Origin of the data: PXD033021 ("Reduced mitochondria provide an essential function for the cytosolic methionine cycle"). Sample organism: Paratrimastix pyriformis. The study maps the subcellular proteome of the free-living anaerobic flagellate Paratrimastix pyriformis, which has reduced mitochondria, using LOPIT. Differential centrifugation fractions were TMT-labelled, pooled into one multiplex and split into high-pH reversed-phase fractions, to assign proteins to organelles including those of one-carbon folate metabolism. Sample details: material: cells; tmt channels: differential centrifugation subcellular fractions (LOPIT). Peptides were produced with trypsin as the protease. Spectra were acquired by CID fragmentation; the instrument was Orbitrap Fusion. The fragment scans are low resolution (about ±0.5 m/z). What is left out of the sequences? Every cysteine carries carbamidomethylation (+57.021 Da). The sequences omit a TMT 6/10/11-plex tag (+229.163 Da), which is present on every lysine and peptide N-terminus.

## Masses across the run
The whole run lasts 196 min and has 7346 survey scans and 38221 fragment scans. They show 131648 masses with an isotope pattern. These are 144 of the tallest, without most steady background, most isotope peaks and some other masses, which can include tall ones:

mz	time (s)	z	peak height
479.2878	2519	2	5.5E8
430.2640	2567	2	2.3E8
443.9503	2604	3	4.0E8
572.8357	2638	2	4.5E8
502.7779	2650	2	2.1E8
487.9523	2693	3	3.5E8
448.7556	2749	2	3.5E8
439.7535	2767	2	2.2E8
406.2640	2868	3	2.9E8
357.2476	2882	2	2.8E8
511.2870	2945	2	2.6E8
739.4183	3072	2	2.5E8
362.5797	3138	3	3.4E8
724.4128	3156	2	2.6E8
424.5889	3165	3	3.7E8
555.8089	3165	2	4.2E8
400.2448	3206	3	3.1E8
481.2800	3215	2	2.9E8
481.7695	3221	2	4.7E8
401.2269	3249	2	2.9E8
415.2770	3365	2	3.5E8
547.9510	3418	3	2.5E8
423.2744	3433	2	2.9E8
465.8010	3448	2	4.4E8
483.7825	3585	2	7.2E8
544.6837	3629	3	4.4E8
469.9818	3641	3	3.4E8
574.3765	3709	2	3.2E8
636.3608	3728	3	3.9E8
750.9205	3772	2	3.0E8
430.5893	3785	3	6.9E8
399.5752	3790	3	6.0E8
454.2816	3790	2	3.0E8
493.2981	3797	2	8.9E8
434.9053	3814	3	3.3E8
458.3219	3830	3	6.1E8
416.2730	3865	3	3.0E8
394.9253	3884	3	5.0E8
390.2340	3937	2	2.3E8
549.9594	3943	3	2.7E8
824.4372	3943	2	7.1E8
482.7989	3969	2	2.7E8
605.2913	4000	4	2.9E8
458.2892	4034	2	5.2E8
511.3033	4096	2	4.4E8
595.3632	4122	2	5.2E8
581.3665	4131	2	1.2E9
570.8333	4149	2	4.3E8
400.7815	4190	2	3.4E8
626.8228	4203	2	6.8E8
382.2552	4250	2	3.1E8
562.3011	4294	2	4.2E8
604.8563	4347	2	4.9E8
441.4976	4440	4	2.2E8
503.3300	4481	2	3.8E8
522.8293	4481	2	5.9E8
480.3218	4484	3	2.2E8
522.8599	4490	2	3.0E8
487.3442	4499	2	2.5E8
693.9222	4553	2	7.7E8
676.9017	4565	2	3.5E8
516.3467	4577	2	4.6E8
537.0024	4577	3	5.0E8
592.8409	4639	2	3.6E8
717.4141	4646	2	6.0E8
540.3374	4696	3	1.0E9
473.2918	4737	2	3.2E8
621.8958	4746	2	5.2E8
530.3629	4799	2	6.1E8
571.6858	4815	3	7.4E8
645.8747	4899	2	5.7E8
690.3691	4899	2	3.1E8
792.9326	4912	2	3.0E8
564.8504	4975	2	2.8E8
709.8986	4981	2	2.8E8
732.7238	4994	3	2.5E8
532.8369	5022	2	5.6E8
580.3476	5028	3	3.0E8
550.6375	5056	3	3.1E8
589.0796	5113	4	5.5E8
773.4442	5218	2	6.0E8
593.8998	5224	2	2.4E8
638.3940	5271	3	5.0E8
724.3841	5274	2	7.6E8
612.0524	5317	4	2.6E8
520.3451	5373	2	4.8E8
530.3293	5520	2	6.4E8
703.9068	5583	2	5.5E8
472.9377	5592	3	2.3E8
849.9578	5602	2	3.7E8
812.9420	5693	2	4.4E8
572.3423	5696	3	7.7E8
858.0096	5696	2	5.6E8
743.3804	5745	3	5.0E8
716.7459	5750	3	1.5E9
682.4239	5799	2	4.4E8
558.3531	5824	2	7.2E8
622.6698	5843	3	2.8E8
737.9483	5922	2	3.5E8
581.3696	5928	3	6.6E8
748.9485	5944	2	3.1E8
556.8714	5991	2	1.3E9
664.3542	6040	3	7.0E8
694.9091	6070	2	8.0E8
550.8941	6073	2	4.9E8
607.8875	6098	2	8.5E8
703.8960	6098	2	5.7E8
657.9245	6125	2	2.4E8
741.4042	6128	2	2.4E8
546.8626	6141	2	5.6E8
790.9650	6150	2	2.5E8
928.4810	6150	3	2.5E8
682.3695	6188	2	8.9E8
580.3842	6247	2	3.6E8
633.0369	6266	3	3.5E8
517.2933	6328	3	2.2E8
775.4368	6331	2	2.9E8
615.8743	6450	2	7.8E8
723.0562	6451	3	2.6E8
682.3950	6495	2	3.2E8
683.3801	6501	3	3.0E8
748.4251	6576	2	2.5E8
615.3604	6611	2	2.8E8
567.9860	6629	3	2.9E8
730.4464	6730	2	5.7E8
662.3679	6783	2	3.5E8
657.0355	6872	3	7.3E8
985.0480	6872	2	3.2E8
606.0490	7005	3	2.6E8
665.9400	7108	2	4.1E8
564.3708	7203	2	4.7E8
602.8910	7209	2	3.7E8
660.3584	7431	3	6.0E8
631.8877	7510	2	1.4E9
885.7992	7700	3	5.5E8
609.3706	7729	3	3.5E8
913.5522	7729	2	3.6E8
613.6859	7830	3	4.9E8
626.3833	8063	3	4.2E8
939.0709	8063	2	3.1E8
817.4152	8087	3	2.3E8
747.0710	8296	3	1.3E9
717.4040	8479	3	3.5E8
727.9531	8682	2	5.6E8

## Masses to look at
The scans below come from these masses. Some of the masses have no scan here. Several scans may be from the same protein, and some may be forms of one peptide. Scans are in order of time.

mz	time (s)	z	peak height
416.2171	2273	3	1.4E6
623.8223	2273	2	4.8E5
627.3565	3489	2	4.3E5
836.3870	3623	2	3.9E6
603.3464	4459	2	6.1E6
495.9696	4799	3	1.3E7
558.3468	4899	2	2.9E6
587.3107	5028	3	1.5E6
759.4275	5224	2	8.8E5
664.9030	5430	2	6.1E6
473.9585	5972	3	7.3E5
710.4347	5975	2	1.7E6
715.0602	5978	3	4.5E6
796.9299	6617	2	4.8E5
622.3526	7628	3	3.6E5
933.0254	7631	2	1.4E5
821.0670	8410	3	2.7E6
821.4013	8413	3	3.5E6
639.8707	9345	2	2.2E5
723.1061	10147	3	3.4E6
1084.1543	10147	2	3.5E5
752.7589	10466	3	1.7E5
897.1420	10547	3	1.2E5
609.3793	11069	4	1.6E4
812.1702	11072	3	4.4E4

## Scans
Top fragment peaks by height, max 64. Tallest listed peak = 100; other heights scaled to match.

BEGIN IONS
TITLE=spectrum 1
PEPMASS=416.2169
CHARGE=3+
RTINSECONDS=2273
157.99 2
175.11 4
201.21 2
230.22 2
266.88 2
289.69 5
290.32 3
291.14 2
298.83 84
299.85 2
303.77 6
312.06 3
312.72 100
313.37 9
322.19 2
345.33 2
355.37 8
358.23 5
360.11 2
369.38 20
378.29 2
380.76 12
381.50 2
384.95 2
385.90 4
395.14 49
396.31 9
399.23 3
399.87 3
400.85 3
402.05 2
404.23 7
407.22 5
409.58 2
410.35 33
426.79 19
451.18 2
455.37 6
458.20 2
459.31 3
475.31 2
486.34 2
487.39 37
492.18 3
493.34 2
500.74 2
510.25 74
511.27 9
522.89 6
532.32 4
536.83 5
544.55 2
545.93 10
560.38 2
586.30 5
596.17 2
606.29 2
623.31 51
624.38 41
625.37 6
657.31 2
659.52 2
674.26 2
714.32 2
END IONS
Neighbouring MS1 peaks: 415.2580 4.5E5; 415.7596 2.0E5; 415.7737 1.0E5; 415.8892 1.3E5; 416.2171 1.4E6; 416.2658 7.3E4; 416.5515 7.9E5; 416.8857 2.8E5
Explained peaks: 175.11 y1, 395.14 y3, 510.25 y4, 623.31 y5, 380.76 y6++, 358.23 b1, 487.39 b2, 369.38 b4++, 426.79 b5++, 455.37 b6++, 536.83 b7++, 492.18 y4-H2O, 459.31 a2, 410.35 prec-H2O+++, 396.31 y3 isotope, 511.27 y4 isotope
Likeliest peptide: QEHLDGYR (99%)
Source protein: Glycerate kinase (PAPYR_6472, A0ABQ8UHR5)

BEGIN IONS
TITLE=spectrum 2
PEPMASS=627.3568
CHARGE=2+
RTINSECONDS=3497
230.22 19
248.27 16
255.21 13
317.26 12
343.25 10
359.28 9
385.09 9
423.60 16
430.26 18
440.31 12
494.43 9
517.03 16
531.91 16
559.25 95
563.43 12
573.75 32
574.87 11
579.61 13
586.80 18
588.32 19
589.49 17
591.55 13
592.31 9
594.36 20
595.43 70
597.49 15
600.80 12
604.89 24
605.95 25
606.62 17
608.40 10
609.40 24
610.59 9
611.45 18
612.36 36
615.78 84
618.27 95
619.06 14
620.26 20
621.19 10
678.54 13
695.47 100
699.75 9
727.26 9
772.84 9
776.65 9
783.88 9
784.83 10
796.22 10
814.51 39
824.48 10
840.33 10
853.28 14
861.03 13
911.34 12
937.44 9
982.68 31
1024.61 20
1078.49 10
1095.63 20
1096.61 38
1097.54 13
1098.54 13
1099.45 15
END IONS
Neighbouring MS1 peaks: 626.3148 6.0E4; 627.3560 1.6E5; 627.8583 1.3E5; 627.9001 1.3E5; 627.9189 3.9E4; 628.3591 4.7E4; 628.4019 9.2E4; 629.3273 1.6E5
Explained peaks: 343.25 y3, 440.31 y4, 695.47 y7, 824.48 y8, 937.44 y9, 317.26 b1, 430.26 b2, 559.25 b3, 814.51 b6, 982.68 b8, 255.21 y2-NH3 or y5-H2O++, 618.27 prec-H2O++
Likeliest peptide: SLEPASPAPR (99%)
Source protein: Member of the kelch motif protein family (PAPYR_4017, A0ABQ8UT72)

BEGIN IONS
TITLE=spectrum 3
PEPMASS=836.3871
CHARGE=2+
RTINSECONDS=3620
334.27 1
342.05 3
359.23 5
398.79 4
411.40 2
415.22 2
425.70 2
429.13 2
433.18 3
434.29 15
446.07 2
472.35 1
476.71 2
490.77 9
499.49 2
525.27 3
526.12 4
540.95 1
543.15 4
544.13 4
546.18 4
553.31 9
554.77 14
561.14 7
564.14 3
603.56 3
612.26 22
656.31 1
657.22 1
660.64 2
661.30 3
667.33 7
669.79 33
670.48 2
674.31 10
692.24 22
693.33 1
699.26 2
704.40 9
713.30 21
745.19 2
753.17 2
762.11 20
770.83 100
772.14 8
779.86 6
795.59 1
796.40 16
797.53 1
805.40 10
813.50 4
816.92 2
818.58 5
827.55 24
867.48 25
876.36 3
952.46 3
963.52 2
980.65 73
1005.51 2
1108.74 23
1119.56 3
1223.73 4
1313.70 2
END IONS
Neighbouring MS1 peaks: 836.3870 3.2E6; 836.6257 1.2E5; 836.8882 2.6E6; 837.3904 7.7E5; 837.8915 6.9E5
Explained peaks: 564.14 y5, 692.24 y6, 805.40 y7, 876.36 y8, 1119.56 y10, 359.23 b1, 553.31 b3, 667.33 b4, 796.40 b5, 867.48 b6, 434.29 b6++, 980.65 b7, 490.77 b7++, 1108.74 b8, 554.77 b8++, 1223.73 b9, 612.26 b9++, 669.79 b10++, 713.30 b11++, 770.83 b12++, 546.18 y5-H2O, 674.31 y6-H2O, 704.40 b11-H2O++, 525.27 a3, 952.46 a7, 827.55 prec-H2O++, 693.33 y6 isotope, 797.53 b5 isotope
Likeliest peptide: EGHNEAIQDDSDI (99%)
Source protein: Polysaccharide biosynthesis domain-containing protein (PAPYR_4281, A0ABQ8UM80)

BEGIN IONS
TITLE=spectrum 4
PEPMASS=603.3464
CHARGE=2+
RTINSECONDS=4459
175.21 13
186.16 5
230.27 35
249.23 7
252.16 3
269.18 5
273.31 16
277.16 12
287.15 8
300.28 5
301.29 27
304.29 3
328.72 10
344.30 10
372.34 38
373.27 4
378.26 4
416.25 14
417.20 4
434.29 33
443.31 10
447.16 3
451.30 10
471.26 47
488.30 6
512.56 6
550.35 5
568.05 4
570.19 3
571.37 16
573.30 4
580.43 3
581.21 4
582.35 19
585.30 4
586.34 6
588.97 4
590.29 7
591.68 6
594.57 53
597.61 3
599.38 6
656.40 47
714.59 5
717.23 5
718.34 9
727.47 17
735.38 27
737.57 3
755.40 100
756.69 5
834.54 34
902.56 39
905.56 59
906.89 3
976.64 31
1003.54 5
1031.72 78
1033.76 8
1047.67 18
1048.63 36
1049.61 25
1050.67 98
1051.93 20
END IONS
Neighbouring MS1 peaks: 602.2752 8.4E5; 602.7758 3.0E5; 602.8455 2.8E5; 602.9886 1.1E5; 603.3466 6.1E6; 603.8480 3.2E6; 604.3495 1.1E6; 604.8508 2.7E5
Explained peaks: 175.21 y1, 451.30 y3, 550.35 y4, 735.38 y6, 834.54 y7, 905.56 y8, 301.29 b1, 372.34 b2, 471.26 b3, 599.38 b4, 656.40 b5, 755.40 b6, 902.56 b7, 1031.72 b8, 287.15 y2-NH3, 434.29 y3-NH3, 590.29 y5-NH3, 718.34 y6-NH3, 582.35 b4-NH3, 737.57 b6-H2O, 273.31 a1, 344.30 a2, 443.31 a3, 594.57 prec-H2O++, 373.27 b2 isotope
Likeliest peptide: AAVQGVFER (99%)
Source protein: Dynein intermediate chain 2 (PAPYR_5578, A0ABQ8UHD0)

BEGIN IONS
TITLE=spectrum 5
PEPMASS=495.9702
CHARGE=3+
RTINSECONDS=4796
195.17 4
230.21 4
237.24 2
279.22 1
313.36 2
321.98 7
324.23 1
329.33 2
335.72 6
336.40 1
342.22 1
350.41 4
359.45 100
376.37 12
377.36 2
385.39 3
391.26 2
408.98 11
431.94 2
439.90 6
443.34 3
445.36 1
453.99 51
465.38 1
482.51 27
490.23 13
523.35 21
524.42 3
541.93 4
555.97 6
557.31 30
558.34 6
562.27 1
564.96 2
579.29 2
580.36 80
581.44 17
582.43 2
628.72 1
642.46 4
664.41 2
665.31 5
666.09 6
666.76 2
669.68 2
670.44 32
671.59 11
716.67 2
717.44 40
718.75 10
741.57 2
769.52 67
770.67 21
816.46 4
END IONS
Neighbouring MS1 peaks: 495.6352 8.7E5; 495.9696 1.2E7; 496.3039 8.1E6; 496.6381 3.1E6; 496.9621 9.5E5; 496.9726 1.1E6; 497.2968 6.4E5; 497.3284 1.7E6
Explained peaks: 376.37 y1, 523.35 y2, 580.36 y3, 717.44 y4, 359.45 y4++, 816.46 y5, 408.98 y5++, 443.34 b2, 557.31 b3, 670.44 b4, 335.72 b4++, 769.52 b5, 385.39 b5++, 453.99 b6++, 482.51 b7++, 555.97 b8++, 490.23 prec-H2O+++, 377.36 y1 isotope, 524.42 y2 isotope, 558.34 b3 isotope, 581.44 y3 isotope, 671.59 b4 isotope, 770.67 b5 isotope
Likeliest peptide: VNNIVHGFK (99%)
Source protein: Cytoplasmic protein (PAPYR_130, A0ABQ8UXS9)

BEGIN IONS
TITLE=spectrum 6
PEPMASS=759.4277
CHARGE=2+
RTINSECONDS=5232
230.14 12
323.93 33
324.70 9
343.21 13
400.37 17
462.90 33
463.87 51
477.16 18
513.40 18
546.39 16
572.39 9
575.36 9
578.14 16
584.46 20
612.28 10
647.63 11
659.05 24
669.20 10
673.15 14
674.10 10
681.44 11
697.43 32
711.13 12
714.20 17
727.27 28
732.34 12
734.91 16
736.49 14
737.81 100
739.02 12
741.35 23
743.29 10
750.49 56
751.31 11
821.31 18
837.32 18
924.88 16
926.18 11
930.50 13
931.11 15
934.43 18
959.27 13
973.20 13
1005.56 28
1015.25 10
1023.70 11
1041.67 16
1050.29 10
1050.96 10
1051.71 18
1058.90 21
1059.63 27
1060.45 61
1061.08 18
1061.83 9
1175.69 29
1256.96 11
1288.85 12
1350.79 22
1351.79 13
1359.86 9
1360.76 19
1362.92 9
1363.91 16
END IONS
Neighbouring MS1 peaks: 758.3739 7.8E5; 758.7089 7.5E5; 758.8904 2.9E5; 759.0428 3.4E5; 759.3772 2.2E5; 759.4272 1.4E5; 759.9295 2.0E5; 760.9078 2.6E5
Explained peaks: 477.16 y4, 821.31 y7, 934.43 y8, 1005.56 y9, 1175.69 y11, 343.21 b1, 400.37 b2, 513.40 b3, 584.46 b4, 697.43 b5, 1041.67 b8, 1023.70 b8-H2O, 750.49 prec-H2O++
Likeliest peptide: LGLALSQESQSR (99%)
Source protein: mRNA 5'-phosphatase (PAPYR_3204, A0ABQ8UN10)

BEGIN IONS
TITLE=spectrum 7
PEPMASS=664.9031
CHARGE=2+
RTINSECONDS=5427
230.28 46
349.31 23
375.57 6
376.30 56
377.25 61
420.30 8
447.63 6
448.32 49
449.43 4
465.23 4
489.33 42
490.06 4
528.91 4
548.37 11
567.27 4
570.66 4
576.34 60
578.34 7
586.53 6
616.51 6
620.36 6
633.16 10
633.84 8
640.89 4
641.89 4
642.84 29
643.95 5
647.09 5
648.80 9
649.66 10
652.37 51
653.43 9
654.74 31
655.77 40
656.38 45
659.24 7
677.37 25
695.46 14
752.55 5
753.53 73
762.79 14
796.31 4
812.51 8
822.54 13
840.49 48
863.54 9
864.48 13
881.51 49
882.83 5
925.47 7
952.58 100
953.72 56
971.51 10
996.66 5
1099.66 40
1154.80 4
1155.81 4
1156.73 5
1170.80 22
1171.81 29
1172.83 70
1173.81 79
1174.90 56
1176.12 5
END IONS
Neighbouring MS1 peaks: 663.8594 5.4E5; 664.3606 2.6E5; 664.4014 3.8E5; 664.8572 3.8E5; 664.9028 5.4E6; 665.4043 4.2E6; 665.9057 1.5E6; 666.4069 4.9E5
Explained peaks: 376.30 y1, 489.33 y2, 652.37 y3, 753.53 y4, 881.51 y5, 952.58 y6, 377.25 b1, 448.32 b2, 576.34 b3, 677.37 b4, 840.49 b5, 863.54 y5-H2O, 864.48 y5-NH3, 822.54 b5-H2O, 349.31 a1, 420.30 a2, 548.37 a3, 812.51 a5, 925.47 a6, 656.38 prec-H2O++, 449.43 b2 isotope, 653.43 y3 isotope, 953.72 y6 isotope
Likeliest peptide: FAQTYLK (99%)
Source protein: Polysaccharide biosynthesis domain-containing protein (PAPYR_4281, A0ABQ8UM80)

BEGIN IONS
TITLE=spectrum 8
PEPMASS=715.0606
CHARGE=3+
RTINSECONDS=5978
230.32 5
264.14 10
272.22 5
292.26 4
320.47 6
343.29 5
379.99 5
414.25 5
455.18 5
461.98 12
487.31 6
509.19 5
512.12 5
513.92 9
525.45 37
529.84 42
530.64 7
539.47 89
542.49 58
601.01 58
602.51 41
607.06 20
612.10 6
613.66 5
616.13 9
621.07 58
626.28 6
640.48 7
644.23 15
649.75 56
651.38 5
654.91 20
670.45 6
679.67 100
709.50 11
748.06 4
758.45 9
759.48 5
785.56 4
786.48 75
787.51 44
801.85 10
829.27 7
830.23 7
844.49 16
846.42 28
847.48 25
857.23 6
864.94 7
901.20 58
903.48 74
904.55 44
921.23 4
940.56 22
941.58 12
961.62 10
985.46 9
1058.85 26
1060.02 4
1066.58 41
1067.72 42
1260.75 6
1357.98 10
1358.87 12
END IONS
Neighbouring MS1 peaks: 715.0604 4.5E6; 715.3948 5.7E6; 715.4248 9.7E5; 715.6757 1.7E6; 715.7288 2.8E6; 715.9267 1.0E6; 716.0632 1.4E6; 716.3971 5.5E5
Explained peaks: 487.31 y4, 846.42 y7, 903.48 y8, 1066.58 y9, 602.51 y10++, 1260.75 y11, 679.67 y12++, 801.85 y14++, 901.20 y16++, 601.01 y16+++, 343.29 b1, 414.25 b2, 542.49 b3, 786.48 b5, 940.56 b7, 539.47 b8++, 621.07 b9++, 649.75 b10++, 921.23 b15++, 985.46 b16++, 670.45 y12-H2O++, 640.48 b10-H2O++, 758.45 a5, 787.51 b5 isotope, 904.55 y8 isotope, 941.58 b7 isotope
Likeliest peptide: IAQPFPGHYGPVYAIQR (99%)
Source protein: Dynein intermediate chain 2 (PAPYR_5578, A0ABQ8UHD0)

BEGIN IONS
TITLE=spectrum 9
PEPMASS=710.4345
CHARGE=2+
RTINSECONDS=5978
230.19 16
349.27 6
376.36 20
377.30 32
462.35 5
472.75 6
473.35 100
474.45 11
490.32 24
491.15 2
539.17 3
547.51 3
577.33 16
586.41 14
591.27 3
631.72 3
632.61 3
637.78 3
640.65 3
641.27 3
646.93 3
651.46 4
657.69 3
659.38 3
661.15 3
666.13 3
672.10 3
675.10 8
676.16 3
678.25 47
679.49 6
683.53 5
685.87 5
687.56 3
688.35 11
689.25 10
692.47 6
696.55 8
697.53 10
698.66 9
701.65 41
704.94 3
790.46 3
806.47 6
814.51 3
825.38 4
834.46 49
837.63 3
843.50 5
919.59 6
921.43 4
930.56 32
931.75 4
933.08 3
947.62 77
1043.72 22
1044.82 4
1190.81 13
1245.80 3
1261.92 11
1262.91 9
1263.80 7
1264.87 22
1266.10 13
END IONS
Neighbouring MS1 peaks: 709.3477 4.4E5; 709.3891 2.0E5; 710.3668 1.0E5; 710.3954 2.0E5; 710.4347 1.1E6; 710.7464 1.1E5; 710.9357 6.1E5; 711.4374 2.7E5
Explained peaks: 376.36 y1, 473.35 y2, 586.41 y3, 843.50 y5, 930.56 y6, 1043.72 y7, 377.30 b1, 490.32 b2, 577.33 b3, 834.46 b5, 947.62 b6, 697.53 y4-NH3, 688.35 b4-H2O, 349.27 a1, 462.35 a2, 806.47 a5, 919.59 a6, 701.65 prec-H2O++, 474.45 y2 isotope, 491.15 b2 isotope, 931.75 y6 isotope, 1044.82 y7 isotope
Likeliest peptide: FISEQLPK (99%)
Source protein: mRNA 5'-phosphatase (PAPYR_3204, A0ABQ8UN10)

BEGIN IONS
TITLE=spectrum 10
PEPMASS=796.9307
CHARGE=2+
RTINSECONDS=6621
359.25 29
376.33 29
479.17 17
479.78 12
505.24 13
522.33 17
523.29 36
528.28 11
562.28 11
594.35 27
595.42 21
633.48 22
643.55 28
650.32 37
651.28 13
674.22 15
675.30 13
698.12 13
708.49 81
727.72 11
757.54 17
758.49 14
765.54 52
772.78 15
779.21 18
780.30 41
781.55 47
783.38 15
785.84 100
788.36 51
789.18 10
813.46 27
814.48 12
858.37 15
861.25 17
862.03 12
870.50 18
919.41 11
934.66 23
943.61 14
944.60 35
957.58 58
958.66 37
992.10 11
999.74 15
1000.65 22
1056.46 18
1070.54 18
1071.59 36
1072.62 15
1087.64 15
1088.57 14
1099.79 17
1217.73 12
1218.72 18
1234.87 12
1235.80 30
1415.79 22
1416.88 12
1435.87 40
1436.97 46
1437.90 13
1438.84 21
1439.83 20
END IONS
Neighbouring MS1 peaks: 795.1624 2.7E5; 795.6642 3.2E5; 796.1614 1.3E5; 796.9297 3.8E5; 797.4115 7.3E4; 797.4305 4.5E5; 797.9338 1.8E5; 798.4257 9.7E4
Explained peaks: 376.33 y1, 523.29 y2, 594.35 y3, 780.30 y4, 943.61 y5, 1071.59 y6, 359.25 b1, 522.33 b2, 650.32 b3, 813.46 b4, 1070.54 b6, 505.24 y2-H2O or b2-NH3, 788.36 prec-H2O++, 651.28 b3 isotope, 814.48 b4 isotope, 1072.62 y6 isotope
Likeliest peptide: EYQYWAFK (99%)
Source protein: Member of the kelch motif protein family (PAPYR_4017, A0ABQ8UT72)

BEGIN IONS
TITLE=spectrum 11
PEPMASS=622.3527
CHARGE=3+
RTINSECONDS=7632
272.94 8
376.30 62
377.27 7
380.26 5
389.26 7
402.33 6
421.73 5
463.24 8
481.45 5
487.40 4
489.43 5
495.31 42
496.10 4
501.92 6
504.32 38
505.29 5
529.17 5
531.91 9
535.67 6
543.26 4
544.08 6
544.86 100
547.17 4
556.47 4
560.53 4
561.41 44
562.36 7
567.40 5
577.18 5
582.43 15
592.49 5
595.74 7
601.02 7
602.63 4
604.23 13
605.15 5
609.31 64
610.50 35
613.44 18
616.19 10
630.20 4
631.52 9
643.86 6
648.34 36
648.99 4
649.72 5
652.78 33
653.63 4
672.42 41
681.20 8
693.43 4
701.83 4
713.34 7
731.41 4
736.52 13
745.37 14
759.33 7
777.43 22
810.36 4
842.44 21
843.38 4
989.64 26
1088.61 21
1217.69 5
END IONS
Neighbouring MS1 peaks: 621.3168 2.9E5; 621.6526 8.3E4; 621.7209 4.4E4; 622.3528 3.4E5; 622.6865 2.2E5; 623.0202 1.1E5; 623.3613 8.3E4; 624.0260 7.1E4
Explained peaks: 376.30 y1, 504.32 y2, 561.41 y3, 648.34 y4, 777.43 y5, 389.26 y5++, 713.34 b5, 842.44 b6, 421.73 b6++, 989.64 b7, 495.31 b7++, 1088.61 b8, 544.86 b8++, 1217.69 b9, 609.31 b9++, 652.78 b10++, 745.37 b12++, 759.33 y5-H2O, 643.86 b10-H2O++, 672.42 b11-H2O++, 736.52 b12-H2O++, 377.27 y1 isotope, 505.29 y2 isotope, 562.36 y3 isotope, 843.38 b6 isotope
Likeliest peptide: IAGLEEFVESGQK (99%)
Source protein: Uncharacterized protein (PAPYR_4037, A0ABQ8UQH7)

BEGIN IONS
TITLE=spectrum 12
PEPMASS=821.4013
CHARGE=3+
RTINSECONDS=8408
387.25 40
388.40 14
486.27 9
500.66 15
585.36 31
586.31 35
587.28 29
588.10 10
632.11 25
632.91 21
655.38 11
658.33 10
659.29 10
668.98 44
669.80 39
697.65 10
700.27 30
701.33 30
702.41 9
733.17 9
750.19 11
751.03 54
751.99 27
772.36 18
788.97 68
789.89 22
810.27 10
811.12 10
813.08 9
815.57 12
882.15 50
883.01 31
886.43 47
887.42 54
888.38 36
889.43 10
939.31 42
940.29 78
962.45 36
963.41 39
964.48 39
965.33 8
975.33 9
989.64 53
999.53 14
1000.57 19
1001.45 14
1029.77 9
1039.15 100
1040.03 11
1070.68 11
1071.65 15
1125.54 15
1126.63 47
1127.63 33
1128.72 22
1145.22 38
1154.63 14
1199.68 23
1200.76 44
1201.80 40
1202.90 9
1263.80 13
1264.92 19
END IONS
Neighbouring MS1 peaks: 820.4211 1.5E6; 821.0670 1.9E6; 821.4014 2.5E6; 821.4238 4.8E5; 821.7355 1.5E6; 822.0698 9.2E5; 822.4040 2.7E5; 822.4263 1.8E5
Explained peaks: 387.25 y3, 486.27 y4, 585.36 y5, 700.27 y6, 962.45 y8, 1125.54 y9, 632.11 y10++, 658.33 b4, 886.43 b6, 999.53 b7, 1070.68 b8, 1199.68 b9, 668.98 b10++, 939.31 b14++, 388.40 y3 isotope
Likeliest peptide: QNDAIDIAEHYFDDVVPDR as its M+1 isotope (95%)
Source protein: Dynein intermediate chain 2 (PAPYR_5578, A0ABQ8UHD0)

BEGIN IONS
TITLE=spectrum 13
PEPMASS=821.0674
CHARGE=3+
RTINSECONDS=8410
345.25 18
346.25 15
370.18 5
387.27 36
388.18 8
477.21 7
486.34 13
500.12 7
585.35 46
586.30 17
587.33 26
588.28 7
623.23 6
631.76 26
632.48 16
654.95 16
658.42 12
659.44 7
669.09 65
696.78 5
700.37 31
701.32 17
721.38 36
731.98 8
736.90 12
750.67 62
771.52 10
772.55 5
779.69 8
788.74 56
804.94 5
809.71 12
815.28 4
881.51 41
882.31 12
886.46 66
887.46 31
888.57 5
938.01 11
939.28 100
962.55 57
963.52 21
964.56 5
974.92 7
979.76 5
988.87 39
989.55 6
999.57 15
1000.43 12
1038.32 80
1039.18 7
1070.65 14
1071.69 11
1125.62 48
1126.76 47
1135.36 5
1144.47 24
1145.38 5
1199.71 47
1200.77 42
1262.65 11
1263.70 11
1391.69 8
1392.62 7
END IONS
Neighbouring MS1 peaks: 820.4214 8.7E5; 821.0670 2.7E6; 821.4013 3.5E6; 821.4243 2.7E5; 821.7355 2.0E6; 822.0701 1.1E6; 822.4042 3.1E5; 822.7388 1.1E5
Explained peaks: 387.27 y3, 486.34 y4, 585.35 y5, 700.37 y6, 962.55 y8, 1125.62 y9, 1262.65 y10, 631.76 y10++, 1391.69 y11, 731.98 y12++, 788.74 y13++, 938.01 y16++, 587.33 b3, 658.42 b4, 771.52 b5, 886.46 b6, 999.57 b7, 1070.65 b8, 1199.71 b9, 669.09 b10++, 750.67 b11++, 881.51 b13++, 939.28 b14++, 988.87 b15++, 1038.32 b16++, 1144.47 b18++, 370.18 y3-NH3, 388.18 y3 isotope, 586.30 y5 isotope, 588.28 b3 isotope, 701.32 y6 isotope, 772.55 b5 isotope, 887.46 b6 isotope, 963.52 y8 isotope, 1000.43 b7 isotope, 1071.69 b8 isotope, 1200.77 b9 isotope, 1392.62 y11 isotope
Likeliest peptide: QNDAIDIAEHYFDDVVPDR (99%)
Source protein: Dynein intermediate chain 2 (PAPYR_5578, A0ABQ8UHD0)

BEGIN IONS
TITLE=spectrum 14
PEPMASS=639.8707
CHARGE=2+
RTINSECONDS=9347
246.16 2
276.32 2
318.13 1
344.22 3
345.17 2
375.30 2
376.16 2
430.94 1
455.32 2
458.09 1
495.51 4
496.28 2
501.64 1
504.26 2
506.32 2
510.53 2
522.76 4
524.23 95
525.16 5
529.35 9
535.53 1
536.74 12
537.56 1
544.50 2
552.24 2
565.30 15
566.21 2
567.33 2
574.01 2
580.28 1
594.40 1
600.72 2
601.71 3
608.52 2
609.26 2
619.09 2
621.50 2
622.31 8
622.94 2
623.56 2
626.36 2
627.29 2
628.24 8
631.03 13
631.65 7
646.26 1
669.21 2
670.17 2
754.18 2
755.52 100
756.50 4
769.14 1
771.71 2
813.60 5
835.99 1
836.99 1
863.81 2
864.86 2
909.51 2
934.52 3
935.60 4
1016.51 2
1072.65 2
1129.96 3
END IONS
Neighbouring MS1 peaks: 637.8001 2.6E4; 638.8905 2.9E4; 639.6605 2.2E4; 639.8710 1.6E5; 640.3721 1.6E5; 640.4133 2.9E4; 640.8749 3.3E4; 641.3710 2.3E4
Explained peaks: nothing assigned
Likeliest peptide: no reliable match

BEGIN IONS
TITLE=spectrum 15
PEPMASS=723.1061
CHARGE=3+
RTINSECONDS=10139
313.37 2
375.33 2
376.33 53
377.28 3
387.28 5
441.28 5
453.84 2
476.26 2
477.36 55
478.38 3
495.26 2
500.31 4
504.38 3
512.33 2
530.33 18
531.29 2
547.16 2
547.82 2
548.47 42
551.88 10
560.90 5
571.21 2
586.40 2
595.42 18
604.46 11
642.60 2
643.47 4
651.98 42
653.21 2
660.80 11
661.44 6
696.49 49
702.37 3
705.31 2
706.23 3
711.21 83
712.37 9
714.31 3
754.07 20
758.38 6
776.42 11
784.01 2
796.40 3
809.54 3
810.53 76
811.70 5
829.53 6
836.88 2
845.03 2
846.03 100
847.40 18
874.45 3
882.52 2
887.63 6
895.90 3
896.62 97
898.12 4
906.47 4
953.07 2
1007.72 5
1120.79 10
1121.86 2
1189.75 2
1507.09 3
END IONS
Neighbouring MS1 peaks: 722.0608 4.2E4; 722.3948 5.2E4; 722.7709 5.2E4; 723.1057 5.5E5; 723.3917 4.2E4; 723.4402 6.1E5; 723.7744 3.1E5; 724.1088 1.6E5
Explained peaks: 376.33 y1, 477.36 y2, 548.47 y3, 661.44 y4, 776.42 y5, 847.40 y6, 906.47 b6, 1007.72 b7, 1120.79 b8, 560.90 b8++, 604.46 b9++, 660.80 b10++, 696.49 b11++, 1507.09 b12, 754.07 b12++, 810.53 b13++, 846.03 b14++, 896.62 b15++, 530.33 y3-H2O, 643.47 y4-H2O, 829.53 y6-H2O, 551.88 b8-H2O++, 595.42 b9-H2O++, 651.98 b10-H2O++, 887.63 b15-H2O++, 377.28 y1 isotope, 478.38 y2 isotope, 531.29 y3-H2O isotope, 1121.86 b8 isotope
Likeliest peptide: ITTTFLTLSLADIATK (99%)
Source protein: COP9 signalosome complex subunit 3 (PAPYR_5380, A0ABQ8ULM5)

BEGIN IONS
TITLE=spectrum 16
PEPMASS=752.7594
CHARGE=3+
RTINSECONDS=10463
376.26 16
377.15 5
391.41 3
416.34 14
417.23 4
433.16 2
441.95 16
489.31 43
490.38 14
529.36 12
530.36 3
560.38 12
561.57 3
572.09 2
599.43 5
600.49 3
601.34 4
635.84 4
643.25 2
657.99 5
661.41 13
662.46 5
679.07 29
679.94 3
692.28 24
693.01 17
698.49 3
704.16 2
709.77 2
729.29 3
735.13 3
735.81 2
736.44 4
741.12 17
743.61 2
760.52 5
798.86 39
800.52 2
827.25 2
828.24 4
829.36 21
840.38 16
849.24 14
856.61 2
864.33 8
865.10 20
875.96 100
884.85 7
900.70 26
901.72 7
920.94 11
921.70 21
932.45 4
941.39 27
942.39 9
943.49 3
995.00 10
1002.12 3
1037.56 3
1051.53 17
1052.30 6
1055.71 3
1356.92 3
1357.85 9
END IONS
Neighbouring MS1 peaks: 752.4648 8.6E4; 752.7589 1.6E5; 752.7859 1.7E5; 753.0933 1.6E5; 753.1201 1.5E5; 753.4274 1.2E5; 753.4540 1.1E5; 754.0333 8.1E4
Explained peaks: 416.34 y3, 529.36 y4, 1055.71 y9, 1356.92 y12, 679.07 y12++, 599.43 b4, 698.49 b5, 900.70 b7, 657.99 b11++, 920.94 b16++, 995.00 b17++, 1051.53 b18++, 829.36 b14++ or y15++, 417.23 y3 isotope, 530.36 y4 isotope, 901.72 b7 isotope
Likeliest peptide: ALANVTTPGFLDQVALFIH (99%)
Source protein: COP9 signalosome complex subunit 3 (PAPYR_5380, A0ABQ8ULM5)

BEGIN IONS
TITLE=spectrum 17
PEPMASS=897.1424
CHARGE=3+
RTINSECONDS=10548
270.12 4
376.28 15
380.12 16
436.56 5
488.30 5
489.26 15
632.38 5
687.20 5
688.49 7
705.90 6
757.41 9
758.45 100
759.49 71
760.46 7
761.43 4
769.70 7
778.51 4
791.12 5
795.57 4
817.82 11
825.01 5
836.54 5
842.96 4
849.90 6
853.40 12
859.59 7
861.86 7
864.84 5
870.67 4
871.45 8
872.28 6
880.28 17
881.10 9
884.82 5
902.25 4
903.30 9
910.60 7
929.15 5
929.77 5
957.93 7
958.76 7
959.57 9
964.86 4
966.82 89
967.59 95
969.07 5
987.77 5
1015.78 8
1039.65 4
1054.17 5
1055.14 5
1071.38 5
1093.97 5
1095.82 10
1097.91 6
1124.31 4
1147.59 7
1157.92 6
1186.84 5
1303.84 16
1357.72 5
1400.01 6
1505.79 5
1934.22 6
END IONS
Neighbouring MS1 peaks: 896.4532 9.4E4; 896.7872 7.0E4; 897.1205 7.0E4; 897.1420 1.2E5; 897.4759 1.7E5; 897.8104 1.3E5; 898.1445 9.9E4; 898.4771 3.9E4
Explained peaks: nothing assigned
Likeliest peptide: none found

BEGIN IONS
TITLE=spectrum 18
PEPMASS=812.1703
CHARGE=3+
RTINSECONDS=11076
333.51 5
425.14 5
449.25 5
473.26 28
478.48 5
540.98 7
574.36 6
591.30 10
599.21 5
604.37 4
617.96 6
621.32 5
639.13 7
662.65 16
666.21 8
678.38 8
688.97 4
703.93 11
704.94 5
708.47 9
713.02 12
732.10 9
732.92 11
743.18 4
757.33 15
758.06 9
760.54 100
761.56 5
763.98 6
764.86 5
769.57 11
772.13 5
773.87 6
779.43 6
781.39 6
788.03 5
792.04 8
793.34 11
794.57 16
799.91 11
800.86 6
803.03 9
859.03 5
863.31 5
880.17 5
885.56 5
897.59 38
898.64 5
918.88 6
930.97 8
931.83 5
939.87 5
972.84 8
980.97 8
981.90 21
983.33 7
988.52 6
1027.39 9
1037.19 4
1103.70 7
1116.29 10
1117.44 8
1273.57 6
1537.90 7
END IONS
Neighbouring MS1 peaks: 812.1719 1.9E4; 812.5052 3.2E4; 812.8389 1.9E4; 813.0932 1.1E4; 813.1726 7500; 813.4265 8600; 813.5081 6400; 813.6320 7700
Explained peaks: 473.26 y2, 574.36 y3, 897.59 y6, 591.30 b9++, 662.65 b11++, 713.02 b12++, 1537.90 b13, 930.97 b16++, 617.96 b10-H2O++, 703.93 b12-H2O++, 760.54 b13-H2O++, 769.57 b5 or b13++, 981.90 b17++ or b7, 898.64 y6 isotope
Likeliest peptide: SLLPEIVAEAATLPILTPK (90%)
Source protein: Rab-GAP TBC domain-containing protein (PAPYR_7692, A0ABQ8UEV7)

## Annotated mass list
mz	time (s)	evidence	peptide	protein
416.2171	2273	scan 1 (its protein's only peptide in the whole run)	QEHLDGYR	Glycerate kinase (A0ABQ8UHR5) (rests on one peptide)
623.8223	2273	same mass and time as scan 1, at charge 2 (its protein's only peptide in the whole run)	QEHLDGYR	Glycerate kinase (A0ABQ8UHR5) (rests on one peptide)
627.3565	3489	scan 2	SLEPASPAPR	Member of the kelch motif protein family (A0ABQ8UT72)
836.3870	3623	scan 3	EGHNEAIQDDSDI	Polysaccharide biosynthesis domain-containing protein (A0ABQ8UM80)
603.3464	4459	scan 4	AAVQGVFER	Dynein intermediate chain 2 (A0ABQ8UHD0)
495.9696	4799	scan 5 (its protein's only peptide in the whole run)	VNNIVHGFK	Cytoplasmic protein (A0ABQ8UXS9) (rests on one peptide)
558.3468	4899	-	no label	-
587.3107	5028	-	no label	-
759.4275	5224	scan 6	LGLALSQESQSR	mRNA 5'-phosphatase (A0ABQ8UN10)
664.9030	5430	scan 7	FAQTYLK	Polysaccharide biosynthesis domain-containing protein (A0ABQ8UM80)
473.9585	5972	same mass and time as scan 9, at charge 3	FISEQLPK	mRNA 5'-phosphatase (A0ABQ8UN10)
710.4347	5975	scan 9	FISEQLPK	mRNA 5'-phosphatase (A0ABQ8UN10)
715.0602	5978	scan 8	IAQPFPGHYGPVYAIQR	Dynein intermediate chain 2 (A0ABQ8UHD0)
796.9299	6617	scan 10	EYQYWAFK	Member of the kelch motif protein family (A0ABQ8UT72)
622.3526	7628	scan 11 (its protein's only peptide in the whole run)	IAGLEEFVESGQK	Uncharacterized protein (A0ABQ8UQH7) (rests on one peptide)
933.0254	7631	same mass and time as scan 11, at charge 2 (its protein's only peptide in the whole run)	IAGLEEFVESGQK	Uncharacterized protein (A0ABQ8UQH7) (rests on one peptide)
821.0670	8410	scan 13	QNDAIDIAEHYFDDVVPDR	Dynein intermediate chain 2 (A0ABQ8UHD0)
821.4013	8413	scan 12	QNDAIDIAEHYFDDVVPDR as its M+1 isotope	Dynein intermediate chain 2 (A0ABQ8UHD0)
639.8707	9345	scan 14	no label	-
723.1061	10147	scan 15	ITTTFLTLSLADIATK	COP9 signalosome complex subunit 3 (A0ABQ8ULM5)
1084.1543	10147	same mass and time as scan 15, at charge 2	ITTTFLTLSLADIATK	COP9 signalosome complex subunit 3 (A0ABQ8ULM5)
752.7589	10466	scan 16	ALANVTTPGFLDQVALFIH	COP9 signalosome complex subunit 3 (A0ABQ8ULM5)
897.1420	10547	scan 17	no label	-
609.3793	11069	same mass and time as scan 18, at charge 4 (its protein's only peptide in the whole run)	SLLPEIVAEAATLPILTPK	Rab-GAP TBC domain-containing protein (A0ABQ8UEV7) (rests on one peptide)
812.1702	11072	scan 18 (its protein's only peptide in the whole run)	SLLPEIVAEAATLPILTPK	Rab-GAP TBC domain-containing protein (A0ABQ8UEV7) (rests on one peptide)

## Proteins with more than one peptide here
- Scans 2 and 10: 2 peptides of Member of the kelch motif protein family (PAPYR_4017, A0ABQ8UT72). These scans cover residues 353-362 and 1071-1078 of its 1110 residues.
- Scans 3 and 7: 2 peptides of Polysaccharide biosynthesis domain-containing protein (PAPYR_4281, A0ABQ8UM80). These scans cover residues 83-89 and 190-202 of its 202 residues.
- Scans 4, 8, 12 and 13: 3 peptides of Dynein intermediate chain 2 (PAPYR_5578, A0ABQ8UHD0). These scans cover residues 123-141, 346-362 and 482-490 of its 552 residues.
- Scans 6 and 9: 2 peptides of mRNA 5'-phosphatase (PAPYR_3204, A0ABQ8UN10). These scans cover residues 29-36 and 46-57 of its 323 residues.
- Scans 15 and 16: 2 peptides of COP9 signalosome complex subunit 3 (PAPYR_5380, A0ABQ8ULM5). These scans cover residues 63-81 and 302-317 of its 411 residues.